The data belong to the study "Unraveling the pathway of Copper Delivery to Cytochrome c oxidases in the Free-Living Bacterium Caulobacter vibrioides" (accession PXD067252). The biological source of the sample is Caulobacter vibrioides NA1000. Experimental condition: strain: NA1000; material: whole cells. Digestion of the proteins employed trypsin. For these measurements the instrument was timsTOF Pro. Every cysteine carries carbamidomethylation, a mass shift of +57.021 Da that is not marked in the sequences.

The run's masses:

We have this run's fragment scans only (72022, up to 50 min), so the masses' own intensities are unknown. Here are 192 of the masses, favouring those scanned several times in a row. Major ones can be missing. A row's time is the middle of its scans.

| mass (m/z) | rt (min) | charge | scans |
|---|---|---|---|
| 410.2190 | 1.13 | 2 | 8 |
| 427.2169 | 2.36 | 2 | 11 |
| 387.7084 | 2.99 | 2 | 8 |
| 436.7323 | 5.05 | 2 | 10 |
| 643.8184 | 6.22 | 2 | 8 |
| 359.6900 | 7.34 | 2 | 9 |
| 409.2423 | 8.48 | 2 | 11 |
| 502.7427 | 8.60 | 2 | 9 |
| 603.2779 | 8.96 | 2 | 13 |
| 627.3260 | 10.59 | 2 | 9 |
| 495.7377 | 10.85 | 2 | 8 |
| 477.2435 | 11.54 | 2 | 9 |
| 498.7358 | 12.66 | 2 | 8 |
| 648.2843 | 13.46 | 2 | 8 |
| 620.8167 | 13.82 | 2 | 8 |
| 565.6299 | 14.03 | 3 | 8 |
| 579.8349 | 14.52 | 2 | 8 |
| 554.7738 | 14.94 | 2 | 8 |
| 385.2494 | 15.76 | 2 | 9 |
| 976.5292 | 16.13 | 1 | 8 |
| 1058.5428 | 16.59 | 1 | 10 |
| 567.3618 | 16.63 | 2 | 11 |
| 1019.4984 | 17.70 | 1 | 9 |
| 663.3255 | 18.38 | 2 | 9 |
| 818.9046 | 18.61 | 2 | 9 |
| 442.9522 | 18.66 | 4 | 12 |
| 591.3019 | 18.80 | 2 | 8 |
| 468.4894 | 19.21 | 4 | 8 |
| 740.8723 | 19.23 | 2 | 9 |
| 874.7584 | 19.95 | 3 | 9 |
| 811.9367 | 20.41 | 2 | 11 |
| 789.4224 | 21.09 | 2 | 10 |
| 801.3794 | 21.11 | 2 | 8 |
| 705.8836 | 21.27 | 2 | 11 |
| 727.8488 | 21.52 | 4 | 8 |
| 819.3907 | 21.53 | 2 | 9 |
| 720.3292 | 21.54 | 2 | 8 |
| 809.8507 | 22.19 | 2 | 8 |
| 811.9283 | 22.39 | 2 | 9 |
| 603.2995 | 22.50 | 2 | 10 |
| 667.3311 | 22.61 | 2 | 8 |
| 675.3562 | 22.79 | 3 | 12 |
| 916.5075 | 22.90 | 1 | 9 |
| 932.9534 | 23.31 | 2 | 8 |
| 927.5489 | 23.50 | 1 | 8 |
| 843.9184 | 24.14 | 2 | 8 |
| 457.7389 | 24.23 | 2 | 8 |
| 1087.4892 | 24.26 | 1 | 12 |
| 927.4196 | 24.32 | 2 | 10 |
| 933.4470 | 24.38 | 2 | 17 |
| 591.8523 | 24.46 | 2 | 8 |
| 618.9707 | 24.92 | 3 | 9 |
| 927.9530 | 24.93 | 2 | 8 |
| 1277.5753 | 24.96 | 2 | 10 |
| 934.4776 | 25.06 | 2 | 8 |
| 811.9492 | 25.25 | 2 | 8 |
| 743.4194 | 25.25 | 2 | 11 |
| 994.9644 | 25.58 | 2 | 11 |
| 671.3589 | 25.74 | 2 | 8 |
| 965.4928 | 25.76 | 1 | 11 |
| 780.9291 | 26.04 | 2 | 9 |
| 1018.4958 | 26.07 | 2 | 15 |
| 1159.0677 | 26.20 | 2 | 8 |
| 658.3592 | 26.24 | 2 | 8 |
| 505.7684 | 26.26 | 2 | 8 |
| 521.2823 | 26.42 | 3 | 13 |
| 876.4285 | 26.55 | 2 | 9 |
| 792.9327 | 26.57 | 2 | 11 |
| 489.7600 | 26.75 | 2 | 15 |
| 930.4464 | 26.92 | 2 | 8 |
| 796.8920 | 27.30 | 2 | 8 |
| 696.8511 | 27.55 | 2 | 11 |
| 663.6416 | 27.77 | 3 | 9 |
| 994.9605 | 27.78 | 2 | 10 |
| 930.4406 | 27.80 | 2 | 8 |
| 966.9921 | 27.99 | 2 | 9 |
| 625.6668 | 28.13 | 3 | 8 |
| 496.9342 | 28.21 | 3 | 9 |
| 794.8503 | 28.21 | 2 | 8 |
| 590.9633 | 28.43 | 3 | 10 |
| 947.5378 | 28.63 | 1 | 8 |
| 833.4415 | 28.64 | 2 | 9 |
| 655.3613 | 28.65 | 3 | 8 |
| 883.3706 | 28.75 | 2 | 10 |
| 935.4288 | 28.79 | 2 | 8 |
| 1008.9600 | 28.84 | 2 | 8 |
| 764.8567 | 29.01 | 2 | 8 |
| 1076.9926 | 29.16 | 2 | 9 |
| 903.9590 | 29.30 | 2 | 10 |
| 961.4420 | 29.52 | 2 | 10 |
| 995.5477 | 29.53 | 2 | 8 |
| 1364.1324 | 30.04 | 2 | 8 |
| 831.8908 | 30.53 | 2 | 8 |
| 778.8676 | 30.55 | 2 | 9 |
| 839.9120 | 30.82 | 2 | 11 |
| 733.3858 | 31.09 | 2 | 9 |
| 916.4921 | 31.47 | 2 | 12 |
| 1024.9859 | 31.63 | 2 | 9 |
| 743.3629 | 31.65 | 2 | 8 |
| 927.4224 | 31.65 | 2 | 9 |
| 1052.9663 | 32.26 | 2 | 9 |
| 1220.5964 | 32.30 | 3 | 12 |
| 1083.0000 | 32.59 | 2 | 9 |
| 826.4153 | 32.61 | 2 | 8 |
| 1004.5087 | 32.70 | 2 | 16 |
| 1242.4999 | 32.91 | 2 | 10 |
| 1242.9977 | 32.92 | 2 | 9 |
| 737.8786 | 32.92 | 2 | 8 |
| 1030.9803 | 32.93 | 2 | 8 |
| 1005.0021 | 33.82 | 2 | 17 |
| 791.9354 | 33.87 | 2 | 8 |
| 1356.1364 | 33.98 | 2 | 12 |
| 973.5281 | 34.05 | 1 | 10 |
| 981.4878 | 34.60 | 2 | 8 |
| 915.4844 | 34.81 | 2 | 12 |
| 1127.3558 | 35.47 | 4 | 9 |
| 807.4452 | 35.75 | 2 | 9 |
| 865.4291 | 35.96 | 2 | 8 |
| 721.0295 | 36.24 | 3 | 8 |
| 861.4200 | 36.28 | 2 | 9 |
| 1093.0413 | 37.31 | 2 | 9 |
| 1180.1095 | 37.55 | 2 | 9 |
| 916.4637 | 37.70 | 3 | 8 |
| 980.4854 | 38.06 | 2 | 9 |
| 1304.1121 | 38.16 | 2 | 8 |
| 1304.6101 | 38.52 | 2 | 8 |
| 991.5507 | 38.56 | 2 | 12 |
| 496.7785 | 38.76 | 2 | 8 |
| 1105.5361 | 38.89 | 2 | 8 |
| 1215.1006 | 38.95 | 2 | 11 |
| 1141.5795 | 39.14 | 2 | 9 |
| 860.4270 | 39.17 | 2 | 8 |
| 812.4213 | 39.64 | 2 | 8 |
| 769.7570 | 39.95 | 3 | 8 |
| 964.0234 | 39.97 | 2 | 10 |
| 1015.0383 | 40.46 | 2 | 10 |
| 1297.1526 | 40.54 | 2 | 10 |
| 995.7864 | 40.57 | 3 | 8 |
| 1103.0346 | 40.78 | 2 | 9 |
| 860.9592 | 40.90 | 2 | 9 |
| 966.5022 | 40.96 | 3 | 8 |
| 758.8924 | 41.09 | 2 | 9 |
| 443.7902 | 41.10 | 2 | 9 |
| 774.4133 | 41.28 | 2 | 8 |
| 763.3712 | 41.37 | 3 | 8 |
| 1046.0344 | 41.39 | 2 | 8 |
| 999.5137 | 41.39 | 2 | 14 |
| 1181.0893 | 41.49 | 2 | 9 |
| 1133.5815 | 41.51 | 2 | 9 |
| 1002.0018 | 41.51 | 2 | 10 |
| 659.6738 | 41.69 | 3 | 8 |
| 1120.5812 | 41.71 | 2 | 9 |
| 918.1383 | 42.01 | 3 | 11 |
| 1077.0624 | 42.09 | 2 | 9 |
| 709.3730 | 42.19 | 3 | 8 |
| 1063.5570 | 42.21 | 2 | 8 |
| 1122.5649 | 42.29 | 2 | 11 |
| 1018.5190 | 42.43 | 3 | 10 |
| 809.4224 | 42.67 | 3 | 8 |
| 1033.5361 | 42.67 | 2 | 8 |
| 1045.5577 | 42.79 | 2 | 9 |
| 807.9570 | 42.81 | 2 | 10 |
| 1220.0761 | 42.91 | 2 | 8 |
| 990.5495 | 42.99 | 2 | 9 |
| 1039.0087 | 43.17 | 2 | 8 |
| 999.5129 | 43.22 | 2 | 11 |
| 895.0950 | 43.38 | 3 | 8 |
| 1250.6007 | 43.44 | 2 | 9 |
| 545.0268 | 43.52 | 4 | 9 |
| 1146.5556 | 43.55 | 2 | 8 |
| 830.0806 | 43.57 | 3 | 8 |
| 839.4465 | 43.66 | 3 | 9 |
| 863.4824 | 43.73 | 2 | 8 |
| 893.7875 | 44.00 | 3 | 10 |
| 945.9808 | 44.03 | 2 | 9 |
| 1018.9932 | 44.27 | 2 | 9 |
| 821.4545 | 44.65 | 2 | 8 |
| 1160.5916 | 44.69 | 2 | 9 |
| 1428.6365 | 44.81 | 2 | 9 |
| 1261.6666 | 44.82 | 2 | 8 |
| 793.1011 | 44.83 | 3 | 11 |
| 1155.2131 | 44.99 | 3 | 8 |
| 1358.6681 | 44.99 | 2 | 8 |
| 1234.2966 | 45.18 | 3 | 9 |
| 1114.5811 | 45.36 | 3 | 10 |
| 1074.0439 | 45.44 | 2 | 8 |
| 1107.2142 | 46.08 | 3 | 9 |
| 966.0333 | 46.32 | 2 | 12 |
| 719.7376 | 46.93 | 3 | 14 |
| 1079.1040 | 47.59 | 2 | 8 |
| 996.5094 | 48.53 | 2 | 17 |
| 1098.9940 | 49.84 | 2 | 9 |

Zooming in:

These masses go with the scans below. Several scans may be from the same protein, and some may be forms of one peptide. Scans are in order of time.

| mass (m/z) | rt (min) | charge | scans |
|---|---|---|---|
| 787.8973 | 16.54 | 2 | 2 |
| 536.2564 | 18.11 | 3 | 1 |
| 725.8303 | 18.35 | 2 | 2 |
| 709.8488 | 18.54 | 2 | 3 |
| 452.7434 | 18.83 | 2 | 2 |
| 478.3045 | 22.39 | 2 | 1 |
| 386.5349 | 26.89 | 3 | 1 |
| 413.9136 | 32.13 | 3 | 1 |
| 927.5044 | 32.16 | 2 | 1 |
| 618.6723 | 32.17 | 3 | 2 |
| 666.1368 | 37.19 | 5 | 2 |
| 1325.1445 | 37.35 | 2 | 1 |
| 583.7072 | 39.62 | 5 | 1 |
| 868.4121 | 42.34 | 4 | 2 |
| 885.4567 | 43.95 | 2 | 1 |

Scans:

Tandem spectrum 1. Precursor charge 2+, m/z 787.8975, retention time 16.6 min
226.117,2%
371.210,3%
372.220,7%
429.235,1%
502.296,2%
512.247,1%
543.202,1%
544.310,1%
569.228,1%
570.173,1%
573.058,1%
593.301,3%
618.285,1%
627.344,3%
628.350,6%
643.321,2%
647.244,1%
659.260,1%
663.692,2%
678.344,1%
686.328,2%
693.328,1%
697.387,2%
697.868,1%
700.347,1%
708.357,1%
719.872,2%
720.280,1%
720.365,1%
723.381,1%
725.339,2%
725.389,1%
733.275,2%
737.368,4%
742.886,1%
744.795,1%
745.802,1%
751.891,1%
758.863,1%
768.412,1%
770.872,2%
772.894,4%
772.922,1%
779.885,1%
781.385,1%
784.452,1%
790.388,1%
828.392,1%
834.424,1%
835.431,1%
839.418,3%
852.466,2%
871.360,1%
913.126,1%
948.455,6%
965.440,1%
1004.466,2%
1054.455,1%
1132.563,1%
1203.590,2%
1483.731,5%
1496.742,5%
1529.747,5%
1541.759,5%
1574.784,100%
Match: RGEAPPQPDPSAPQK (low)
Peak identities: y_3 372.220, y_6 627.344, y_7-NH3 725.339, y_8 839.418, b_9 948.455, b_12 1203.590, precursor 1574.784

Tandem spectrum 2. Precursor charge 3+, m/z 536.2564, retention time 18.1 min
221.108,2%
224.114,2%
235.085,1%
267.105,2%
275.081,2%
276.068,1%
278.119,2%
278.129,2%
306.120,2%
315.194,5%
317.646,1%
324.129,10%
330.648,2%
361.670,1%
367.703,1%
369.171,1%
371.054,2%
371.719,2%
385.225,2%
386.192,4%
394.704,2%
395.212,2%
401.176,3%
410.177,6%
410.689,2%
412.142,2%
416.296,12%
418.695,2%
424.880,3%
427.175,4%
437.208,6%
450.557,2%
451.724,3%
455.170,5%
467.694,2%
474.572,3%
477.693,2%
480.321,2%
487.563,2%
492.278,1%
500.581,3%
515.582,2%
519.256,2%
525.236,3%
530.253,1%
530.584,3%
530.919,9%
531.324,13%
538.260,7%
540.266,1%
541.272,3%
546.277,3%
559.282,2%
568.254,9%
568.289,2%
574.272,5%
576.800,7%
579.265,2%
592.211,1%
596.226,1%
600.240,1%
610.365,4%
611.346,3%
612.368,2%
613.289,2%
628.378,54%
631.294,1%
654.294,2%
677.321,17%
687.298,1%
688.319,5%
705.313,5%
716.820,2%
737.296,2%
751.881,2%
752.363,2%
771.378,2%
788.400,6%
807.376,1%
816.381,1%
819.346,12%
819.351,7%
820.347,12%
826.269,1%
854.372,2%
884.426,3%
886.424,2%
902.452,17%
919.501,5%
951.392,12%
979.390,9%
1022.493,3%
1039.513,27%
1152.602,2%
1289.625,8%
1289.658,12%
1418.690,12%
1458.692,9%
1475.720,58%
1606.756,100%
Match: MGEHLHNCPDLKR (high)
Peak identities: internal NC 275.081, internal GEH-H2O 306.120, internal GEH 324.129, y_6-NH3++ 386.192, y_6++ 394.704, b_7-H2O++ 401.176, b_7++ 410.177, internal HNC 412.142, y_3 416.296, a_4 427.175, y_7++ 451.724, b_4 455.170, precursor-H2O+++ 530.253, precursor-NH3+++ 530.584, y_4 531.324, b_5 568.254, y_9-NH3++ 568.289, y_9++ 576.800, b_10++ 596.226, y_5-H2O 610.365, y_5-NH3 611.346, y_5 628.378, a_6 677.321, b_6-H2O 687.298, b_6 705.313, b_12++ 716.820, y_6-NH3 771.378, y_6 788.400, b_7 819.351, y_7-H2O 884.426, y_7 902.452, a_8 951.392, b_8 979.390, y_8-NH3 1022.493, y_8 1039.513, y_9 1152.602, y_10 1289.658, y_11 1418.690, y_12-NH3 1458.692, y_12 1475.720, precursor 1606.756

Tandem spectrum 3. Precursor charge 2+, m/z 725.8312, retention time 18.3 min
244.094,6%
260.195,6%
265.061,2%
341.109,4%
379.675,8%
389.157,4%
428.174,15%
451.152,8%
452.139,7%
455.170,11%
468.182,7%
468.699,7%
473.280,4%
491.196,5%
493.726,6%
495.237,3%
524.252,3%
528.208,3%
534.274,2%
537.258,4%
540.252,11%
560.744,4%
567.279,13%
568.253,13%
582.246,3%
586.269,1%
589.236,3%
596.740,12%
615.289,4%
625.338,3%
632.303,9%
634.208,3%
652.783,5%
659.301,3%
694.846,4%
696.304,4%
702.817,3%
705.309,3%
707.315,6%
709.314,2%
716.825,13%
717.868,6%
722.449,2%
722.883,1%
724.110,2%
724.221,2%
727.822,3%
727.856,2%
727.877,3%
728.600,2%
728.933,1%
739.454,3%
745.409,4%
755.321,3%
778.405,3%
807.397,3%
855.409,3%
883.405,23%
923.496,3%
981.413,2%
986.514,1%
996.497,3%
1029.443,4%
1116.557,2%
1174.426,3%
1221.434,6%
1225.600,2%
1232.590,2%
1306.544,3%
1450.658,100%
Compared with scan 2, this peptide measures about 156.10 Da lighter. The peaks in common include scan 2's b_4, b_5 and b_6. Moved by the same mass: that scan's y_3 to 260.195 (y_2 here), y_6 to 632.303 (y_5 here), y_8 to 883.405 (y_7 here), y_9 to 996.497 (y_8 here).
Match: MGEHLHNCPDLK (high)
Peak identities: y_2 260.195, b_4 455.170, y_9++ 567.279, b_5 568.253, y_5-NH3 615.289, y_5 632.303, b_11++ 652.783, b_6 705.309, precursor-H2O++ 716.825, y_7 883.405, y_8 996.497, b_10-NH3 1174.426, precursor 1450.658

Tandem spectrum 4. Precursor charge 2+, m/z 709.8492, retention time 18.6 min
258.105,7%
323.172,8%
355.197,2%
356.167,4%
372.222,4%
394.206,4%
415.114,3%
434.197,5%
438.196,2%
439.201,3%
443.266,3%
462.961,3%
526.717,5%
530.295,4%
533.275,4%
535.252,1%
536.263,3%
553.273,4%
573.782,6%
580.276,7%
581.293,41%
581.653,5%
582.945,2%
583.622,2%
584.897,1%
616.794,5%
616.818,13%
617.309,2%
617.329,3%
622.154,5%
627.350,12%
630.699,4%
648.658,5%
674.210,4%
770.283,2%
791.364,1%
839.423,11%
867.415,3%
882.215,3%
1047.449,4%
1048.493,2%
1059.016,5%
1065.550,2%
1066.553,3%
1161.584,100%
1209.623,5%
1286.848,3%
Match: GEAPPQPDPSAPQK (high)
Peak identities: b_3 258.105, internal PPQ 323.172, y_3-NH3 355.197, y_3 372.222, internal APPQ 394.206, b_5-H2O 434.197, internal PQPD 438.196, y_4 443.266, y_5 530.295, internal PPQPD 535.252, b_6 580.276, y_11++ 581.293, y_12++ 616.818, y_6 627.350, y_8 839.423, y_11 1161.584

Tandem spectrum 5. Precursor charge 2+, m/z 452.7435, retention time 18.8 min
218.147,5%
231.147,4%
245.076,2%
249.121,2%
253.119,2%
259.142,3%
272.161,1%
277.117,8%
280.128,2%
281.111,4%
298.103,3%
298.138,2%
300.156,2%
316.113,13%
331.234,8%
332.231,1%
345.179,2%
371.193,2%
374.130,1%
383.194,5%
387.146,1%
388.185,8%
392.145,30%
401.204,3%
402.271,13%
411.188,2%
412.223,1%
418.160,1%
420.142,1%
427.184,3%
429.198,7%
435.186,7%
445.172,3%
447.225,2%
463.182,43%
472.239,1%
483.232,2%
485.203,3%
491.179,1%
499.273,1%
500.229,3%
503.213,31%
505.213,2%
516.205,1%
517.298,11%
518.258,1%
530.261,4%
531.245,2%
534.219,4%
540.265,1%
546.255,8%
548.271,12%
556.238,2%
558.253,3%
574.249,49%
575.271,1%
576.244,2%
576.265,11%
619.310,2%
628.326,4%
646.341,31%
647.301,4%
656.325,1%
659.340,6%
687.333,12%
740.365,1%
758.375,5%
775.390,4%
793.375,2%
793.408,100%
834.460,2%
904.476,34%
Match: [Acetyl]-MLTDAALK (fairly high)
Peak identities: y_3 331.234, internal DAAL 371.193, b_3 388.185, internal LTDA 401.204, y_4 402.271, b_4-H2O 485.203, b_4 503.213, y_5 517.298, a_5 546.255, b_5-H2O 556.238, b_5 574.249, b_7-H2O 740.365, b_7 758.375, precursor 904.476

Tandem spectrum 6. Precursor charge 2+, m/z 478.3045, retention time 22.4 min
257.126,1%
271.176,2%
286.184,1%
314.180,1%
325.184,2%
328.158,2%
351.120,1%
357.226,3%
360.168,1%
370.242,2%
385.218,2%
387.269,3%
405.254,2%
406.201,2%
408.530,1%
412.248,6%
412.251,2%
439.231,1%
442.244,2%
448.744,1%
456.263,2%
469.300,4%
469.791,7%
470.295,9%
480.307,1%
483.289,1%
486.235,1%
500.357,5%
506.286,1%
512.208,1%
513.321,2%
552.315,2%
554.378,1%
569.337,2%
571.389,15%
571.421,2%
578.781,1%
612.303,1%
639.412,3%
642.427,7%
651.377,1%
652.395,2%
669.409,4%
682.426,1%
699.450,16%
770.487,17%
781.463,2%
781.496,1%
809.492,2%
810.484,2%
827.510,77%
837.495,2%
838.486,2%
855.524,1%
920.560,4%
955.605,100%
Match: KGAGAALVIR (high)
Peak identities: internal GAGA 257.126, y_2-NH3 271.176, a_4 286.184, b_4 314.180, a_5 357.226, y_3-NH3 370.242, b_5 385.218, y_3 387.269, b_6-NH3 439.231, b_6 456.263, precursor-H2O++ 469.300, precursor-NH3++ 469.791, y_4 500.357, b_7-NH3 552.315, b_7 569.337, y_5 571.389, y_6 642.427, b_8-NH3 651.377, y_7-NH3 682.426, y_7 699.450, y_8 770.487, b_9 781.496, y_9-NH3 810.484, y_9 827.510, precursor 955.605

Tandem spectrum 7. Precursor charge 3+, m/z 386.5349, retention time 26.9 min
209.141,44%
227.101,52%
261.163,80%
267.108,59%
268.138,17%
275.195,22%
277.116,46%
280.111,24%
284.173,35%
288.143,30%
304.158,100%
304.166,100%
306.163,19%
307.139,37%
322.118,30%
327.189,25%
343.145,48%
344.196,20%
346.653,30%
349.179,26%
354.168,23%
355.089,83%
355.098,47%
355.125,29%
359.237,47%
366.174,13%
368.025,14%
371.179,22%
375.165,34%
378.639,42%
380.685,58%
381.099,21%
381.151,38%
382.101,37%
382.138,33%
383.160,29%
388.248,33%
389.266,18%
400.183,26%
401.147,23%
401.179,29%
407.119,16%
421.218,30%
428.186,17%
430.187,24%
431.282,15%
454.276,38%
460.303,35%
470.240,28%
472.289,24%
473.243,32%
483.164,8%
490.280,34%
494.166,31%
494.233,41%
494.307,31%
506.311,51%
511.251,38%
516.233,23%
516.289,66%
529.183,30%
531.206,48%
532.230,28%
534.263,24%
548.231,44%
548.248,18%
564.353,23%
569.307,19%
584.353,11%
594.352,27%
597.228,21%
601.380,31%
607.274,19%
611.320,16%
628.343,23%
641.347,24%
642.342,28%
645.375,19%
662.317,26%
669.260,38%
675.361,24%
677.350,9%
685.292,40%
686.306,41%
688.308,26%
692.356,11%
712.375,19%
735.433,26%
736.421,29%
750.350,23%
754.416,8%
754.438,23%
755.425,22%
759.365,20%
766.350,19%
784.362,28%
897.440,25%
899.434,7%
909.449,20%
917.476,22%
Match: IFLVHEDER (fairly high)
Peak identities: b_2 261.163, y_2 304.158, y_5++ 343.145, y_3-H2O 401.179, y_4-NH3 531.206, y_4 548.231, y_5 685.292, y_6-H2O 766.350, y_6 784.362, y_7 897.440

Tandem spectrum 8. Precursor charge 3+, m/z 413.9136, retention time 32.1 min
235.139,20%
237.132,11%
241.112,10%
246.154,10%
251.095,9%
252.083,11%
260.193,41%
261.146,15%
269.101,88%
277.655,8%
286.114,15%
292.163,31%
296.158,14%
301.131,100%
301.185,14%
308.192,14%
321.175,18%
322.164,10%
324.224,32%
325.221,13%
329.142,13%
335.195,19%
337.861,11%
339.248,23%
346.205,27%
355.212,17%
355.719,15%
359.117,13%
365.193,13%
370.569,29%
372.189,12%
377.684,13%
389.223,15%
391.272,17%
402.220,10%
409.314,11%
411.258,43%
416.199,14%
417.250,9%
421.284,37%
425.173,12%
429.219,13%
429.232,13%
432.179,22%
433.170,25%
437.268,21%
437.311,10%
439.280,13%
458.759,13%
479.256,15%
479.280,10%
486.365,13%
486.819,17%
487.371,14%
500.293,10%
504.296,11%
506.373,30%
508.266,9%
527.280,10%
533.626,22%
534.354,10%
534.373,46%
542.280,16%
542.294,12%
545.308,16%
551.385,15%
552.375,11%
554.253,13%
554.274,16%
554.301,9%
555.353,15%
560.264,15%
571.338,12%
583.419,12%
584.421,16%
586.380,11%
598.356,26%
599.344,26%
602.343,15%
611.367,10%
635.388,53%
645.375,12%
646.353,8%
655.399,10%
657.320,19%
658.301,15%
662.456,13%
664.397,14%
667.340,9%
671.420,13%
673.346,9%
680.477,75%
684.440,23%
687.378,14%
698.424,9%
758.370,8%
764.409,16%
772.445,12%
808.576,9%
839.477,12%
Match: MHYKPPLLLK (fairly high)
Peak identities: a_2 241.112, b_2-H2O 251.095, y_2 260.193, b_6++ 377.684, y_4 486.365, b_4 560.264, y_5 583.419, b_5 657.320, y_6 680.477, y_7 808.576

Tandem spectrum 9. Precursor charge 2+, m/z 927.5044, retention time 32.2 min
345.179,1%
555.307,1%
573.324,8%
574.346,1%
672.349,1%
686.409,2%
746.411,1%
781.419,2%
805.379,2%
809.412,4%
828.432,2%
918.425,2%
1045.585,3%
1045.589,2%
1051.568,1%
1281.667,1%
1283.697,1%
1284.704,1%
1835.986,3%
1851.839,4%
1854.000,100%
Match: AKEEITHPYVIPLESK (fairly high)
Peak identities: y_3-H2O 345.179, y_5-H2O 555.307, y_5 573.324, b_6 672.349, y_6 686.409, b_13++ 746.411, a_7 781.419, b_7 809.412, y_9 1045.589, b_11 1281.667, y_11 1283.697, y_11 isotope 1284.704, precursor 1854.000

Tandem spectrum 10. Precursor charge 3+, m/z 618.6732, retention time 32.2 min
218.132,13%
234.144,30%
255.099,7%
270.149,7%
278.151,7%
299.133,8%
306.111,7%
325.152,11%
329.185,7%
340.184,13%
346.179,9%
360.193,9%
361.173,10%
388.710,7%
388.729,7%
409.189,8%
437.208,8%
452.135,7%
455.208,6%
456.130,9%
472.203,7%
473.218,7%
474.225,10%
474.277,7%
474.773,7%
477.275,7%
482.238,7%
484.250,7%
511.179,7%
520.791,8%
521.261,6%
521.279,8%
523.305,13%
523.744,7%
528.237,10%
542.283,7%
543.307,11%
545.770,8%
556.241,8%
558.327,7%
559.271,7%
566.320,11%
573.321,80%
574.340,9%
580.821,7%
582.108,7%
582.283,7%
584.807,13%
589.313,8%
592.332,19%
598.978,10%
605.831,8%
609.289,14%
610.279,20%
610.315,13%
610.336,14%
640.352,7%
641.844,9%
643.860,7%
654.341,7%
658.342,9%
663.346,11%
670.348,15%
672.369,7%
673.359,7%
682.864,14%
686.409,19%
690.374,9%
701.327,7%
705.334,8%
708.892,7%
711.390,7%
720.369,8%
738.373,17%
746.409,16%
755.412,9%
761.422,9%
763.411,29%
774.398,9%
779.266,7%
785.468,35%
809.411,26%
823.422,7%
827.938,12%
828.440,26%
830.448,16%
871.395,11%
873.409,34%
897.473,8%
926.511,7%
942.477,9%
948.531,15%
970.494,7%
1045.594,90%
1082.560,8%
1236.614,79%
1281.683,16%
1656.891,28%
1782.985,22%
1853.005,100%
Same neutral mass as scan 9, in a different charge state and at about the same time. The peaks in common include scan 9's b_7, b_11, b_13++, y_5, y_6 and y_9.
Match: AKEEITHPYVIPLESK (high)
Peak identities: y_2 234.144, b_3 329.185, internal PLE 340.184, internal PYV 360.193, y_8++ 474.773, y_9++ 523.305, y_5 573.321, b_10++ 584.807, b_6-H2O 654.341, b_6 672.369, y_6 686.409, y_12-NH3++ 690.374, b_13++ 746.409, y_13++ 763.411, y_7 785.468, b_7 809.411, y_14++ 827.938, y_8 948.531, y_9 1045.594, b_11 1281.683, y_15 1782.985

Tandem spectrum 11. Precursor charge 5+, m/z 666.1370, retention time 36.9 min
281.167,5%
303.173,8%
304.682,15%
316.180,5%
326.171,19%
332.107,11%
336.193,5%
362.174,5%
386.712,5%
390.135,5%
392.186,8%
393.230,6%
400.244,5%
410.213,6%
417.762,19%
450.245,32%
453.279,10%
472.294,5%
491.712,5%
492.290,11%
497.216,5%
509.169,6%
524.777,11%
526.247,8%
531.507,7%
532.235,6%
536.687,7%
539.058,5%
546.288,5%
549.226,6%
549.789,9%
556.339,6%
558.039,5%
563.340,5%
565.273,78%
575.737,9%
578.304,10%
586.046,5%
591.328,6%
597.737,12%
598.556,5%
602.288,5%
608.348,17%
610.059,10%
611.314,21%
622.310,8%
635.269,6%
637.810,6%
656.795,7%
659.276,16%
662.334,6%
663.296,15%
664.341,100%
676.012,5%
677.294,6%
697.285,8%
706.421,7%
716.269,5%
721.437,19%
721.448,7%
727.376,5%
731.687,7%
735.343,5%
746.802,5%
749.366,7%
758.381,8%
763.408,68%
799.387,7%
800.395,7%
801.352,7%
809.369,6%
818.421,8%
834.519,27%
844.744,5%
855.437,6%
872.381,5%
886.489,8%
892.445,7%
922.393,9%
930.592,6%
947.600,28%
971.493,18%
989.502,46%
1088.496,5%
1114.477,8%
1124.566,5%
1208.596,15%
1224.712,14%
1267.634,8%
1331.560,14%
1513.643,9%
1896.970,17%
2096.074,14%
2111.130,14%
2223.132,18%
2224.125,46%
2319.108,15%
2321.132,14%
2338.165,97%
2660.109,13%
Match: unknown

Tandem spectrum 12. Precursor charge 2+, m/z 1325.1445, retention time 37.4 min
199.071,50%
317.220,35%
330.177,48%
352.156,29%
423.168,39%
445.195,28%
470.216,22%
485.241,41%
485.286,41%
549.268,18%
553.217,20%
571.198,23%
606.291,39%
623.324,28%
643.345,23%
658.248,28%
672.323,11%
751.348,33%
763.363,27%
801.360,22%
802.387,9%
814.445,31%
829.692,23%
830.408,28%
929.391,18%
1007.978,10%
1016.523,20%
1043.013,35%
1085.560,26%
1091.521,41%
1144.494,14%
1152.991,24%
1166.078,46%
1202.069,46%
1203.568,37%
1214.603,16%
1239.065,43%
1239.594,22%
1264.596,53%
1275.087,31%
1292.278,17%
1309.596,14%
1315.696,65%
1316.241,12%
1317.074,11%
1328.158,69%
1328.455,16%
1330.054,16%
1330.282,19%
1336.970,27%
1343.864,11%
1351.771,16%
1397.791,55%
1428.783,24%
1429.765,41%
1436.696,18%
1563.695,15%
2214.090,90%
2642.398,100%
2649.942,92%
Match: unassigned
Part of the spectrum fits: TAFDLSQGGESELVEAGKGEYYAVK, charge 2, m/z 1324.64; its peaks: y_3 317.220, y_5 643.345, b_7 763.363, y_10 1085.560, y_11 1214.603, y_21 2214.090

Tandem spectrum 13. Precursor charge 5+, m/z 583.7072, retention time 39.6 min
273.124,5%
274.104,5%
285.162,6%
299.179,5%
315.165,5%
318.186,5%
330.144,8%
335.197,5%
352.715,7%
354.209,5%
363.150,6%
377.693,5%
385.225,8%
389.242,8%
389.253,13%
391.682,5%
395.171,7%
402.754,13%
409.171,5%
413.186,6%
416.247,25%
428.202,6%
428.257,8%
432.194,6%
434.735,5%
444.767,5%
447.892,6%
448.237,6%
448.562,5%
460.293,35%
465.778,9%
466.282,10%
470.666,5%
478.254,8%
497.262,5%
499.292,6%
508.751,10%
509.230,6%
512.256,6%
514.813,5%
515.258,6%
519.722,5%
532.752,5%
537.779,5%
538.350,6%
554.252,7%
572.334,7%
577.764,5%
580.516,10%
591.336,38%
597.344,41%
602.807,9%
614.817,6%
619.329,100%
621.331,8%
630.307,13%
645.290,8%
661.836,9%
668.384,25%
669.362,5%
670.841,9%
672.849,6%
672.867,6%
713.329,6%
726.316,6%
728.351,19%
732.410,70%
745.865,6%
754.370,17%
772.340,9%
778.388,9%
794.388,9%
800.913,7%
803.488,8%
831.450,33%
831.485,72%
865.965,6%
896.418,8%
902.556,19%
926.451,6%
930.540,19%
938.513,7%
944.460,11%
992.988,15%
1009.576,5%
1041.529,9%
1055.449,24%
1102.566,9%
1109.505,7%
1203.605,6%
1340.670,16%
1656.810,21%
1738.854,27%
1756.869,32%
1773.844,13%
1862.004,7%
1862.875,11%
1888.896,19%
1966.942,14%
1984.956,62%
Match: LDRPHLVVPMTTVDHTGDVYAHALTR (high)
Peak identities: internal TGD 274.104, y_5++ 299.179, b_3 385.225, y_3 389.253, b_7++ 416.247, y_4 460.293, b_8++ 465.778, b_8++ isotope 466.282, a_5 591.336, y_5 597.344, b_5 619.329, internal PMTTVD 645.290, y_12-H2O++ 661.836, y_6 668.384, y_12++ 670.841, y_13++ 728.351, b_6 732.410, a_7 803.488, y_7 831.450, b_7 831.485, a_8 902.556, b_8 930.540, y_17++ 944.460, b_18++ 992.988, b_9-H2O 1009.576, y_10 1102.566, y_11 1203.605, y_12 1340.670, y_16-H2O 1738.854, y_16 1756.869, b_18-H2O 1966.942, b_18 1984.956

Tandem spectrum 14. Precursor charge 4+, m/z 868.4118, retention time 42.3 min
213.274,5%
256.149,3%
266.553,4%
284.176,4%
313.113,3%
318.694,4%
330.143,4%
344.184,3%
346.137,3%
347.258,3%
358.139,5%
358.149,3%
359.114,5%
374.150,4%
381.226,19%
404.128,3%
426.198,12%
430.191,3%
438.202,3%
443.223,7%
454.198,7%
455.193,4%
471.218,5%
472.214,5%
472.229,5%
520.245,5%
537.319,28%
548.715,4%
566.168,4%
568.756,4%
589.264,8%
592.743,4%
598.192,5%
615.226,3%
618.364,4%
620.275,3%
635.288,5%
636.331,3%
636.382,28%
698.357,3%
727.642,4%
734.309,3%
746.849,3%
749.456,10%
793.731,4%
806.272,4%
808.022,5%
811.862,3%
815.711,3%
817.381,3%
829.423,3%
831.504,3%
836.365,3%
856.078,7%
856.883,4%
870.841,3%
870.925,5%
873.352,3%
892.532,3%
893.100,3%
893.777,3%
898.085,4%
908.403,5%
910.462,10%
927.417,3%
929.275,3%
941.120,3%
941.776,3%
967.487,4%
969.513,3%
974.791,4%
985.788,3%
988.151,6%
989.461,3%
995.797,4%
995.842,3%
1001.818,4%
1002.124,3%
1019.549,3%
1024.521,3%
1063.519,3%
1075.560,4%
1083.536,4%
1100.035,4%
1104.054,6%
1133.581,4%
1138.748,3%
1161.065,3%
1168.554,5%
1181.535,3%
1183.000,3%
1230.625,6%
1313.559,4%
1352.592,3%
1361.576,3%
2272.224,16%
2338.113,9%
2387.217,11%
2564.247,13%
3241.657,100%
Match: GGENIYCIEVENCLYDHPAVMDAALVGVPHK (fairly high)
Peak identities: y_2 284.176, y_6++ 318.694, a_4 330.143, b_4 358.139, y_3 381.226, a_5 443.223, b_5-NH3 454.198, b_5 471.218, y_5 537.319, y_6 636.382, y_19+++ 698.357, y_7 749.456, y_24+++ 893.100, y_17++ 910.462, y_20++ 1104.054, y_21++ 1168.554, b_24-H2O++ 1352.592, b_24++ 1361.576, y_23 2564.247

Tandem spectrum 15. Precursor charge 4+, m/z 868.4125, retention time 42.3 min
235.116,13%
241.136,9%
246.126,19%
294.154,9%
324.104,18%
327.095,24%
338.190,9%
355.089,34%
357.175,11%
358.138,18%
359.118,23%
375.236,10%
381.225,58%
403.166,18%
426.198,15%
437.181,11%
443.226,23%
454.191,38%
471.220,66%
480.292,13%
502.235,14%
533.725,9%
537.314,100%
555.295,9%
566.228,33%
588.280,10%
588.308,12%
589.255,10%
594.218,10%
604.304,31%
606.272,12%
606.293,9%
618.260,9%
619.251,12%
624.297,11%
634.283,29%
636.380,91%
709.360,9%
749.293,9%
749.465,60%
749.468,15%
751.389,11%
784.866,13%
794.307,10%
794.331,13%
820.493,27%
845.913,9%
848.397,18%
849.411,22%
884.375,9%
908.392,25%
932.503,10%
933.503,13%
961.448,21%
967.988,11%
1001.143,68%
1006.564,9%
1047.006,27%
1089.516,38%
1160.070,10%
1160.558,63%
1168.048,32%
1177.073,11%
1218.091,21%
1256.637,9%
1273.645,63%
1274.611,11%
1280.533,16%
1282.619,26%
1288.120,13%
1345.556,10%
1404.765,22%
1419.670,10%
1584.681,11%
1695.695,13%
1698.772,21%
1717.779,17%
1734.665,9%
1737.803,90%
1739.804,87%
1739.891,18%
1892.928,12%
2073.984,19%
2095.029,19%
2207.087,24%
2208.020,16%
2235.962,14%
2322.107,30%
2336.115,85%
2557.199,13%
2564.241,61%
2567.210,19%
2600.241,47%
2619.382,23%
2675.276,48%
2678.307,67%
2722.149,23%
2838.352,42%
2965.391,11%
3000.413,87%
Same precursor as scan 14 and at about the same time. Shared peaks include that scan's b_4, b_5, y_3, y_5, y_6, y_7 and y_23.
Match: GGENIYCIEVENCLYDHPAVMDAALVGVPHK (high)
Peak identities: internal ENI 357.175, b_4 358.138, y_7++ 375.236, y_3 381.225, internal CIE 403.166, internal IYC 437.181, a_5 443.226, b_5-NH3 454.191, b_5 471.220, y_4 480.292, internal CIEV 502.235, y_5 537.314, internal YCIE 566.228, b_6 634.283, y_6 636.380, y_7 749.468, b_7 794.307, y_8 820.493, y_10 1006.564, y_19++ 1047.006, y_22++ 1218.091, y_23++ 1282.619, y_14 1404.765, y_30-NH3++ 1698.772, y_20 2207.087, y_21 2336.115, y_23 2564.241, b_24 2722.149, y_26 3000.413

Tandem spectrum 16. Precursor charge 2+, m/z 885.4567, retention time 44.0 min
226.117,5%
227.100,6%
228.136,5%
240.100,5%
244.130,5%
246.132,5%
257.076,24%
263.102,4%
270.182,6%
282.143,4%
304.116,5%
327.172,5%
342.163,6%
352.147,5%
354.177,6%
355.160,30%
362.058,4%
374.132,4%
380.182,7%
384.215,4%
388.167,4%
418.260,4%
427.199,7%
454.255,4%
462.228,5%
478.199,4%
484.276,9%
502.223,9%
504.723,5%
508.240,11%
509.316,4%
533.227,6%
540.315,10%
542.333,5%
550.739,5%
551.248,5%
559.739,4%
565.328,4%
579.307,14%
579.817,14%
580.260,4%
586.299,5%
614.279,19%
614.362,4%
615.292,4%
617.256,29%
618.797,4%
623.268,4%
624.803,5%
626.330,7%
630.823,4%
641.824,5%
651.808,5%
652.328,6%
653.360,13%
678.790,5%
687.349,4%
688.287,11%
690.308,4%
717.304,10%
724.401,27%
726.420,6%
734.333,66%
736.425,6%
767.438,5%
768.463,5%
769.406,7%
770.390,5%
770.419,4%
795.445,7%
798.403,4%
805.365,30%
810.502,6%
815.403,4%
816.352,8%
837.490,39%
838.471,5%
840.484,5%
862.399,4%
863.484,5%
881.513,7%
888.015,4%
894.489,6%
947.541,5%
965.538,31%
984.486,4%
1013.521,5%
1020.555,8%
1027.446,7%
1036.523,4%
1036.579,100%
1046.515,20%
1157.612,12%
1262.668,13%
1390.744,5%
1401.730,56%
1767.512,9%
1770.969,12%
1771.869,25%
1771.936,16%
Match: APGQLTGVIGAAPEQFDV (high)
Peak identities: b_3 226.117, internal GVI 270.182, b_4 354.177, internal PEQ 355.160, y_3 380.182, y_4 508.240, internal PEQFD 617.256, y_6-NH3 717.304, b_8 724.401, y_6 734.333, y_7 805.365, b_9 837.490, b_10 894.489, b_11-H2O 947.541, b_11 965.538, b_12 1036.579, y_10 1046.515, b_14 1262.668, b_15 1390.744

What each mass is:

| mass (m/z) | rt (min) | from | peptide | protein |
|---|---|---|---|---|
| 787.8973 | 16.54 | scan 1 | RGEAPPQPDPSAPQK (uncertain) | 3-methylmercaptopropionyl-CoA ligase (A0A0H3C6D9), if the peptide is right |
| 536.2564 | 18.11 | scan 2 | MGEHLHNCPDLKR | 3-methylmercaptopropionyl-CoA ligase (A0A0H3C6D9) |
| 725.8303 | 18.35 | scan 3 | MGEHLHNCPDLK | 3-methylmercaptopropionyl-CoA ligase (A0A0H3C6D9) |
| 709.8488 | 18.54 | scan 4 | GEAPPQPDPSAPQK | 3-methylmercaptopropionyl-CoA ligase (A0A0H3C6D9) |
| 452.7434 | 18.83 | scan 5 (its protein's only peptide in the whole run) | [Acetyl]-MLTDAALK | Integrase (A0A258CUT4) (rests on one peptide) |
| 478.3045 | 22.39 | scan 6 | KGAGAALVIR | chorismate mutase (A0A0H3C8Q9) |
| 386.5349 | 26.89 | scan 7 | IFLVHEDER | 3-methylmercaptopropionyl-CoA ligase (A0A0H3C6D9) |
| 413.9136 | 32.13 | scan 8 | MHYKPPLLLK | PemK-family protein (A0A0H3CBX1) |
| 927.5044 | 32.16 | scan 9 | AKEEITHPYVIPLESK | 3-methylmercaptopropionyl-CoA ligase (A0A0H3C6D9) |
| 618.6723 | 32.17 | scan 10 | AKEEITHPYVIPLESK | 3-methylmercaptopropionyl-CoA ligase (A0A0H3C6D9) |
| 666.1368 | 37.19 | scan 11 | not assigned | - |
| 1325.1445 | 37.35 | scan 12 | not assigned | - |
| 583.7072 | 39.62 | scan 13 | LDRPHLVVPMTTVDHTGDVYAHALTR | PemK-family protein (A0A0H3CBX1) |
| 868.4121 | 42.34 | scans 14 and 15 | GGENIYCIEVENCLYDHPAVMDAALVGVPHK | 3-methylmercaptopropionyl-CoA ligase (A0A0H3C6D9) |
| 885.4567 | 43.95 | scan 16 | APGQLTGVIGAAPEQFDV | chorismate mutase (A0A0H3C8Q9) |

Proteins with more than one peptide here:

- Scans 2, 3, 4, 7, 9, 10, 14 and 15: 6 peptides of 3-methylmercaptopropionyl-CoA ligase (CCNA_01382, A0A0H3C6D9). These scans cover residues 66-74, 160-172, 178-193, 260-273 and 486-516 of its 583 residues. Scan 1 may belong here too.
- Scans 6 and 16: 2 peptides of chorismate mutase (CCNA_02305, A0A0H3C8Q9). These scans cover residues 72-81 and 249-266 of its 266 residues.
- Scans 8 and 13: 2 peptides of PemK-family protein (CCNA_03255, A0A0H3CBX1). These scans cover residues 1-10 and 47-72 of its 148 residues.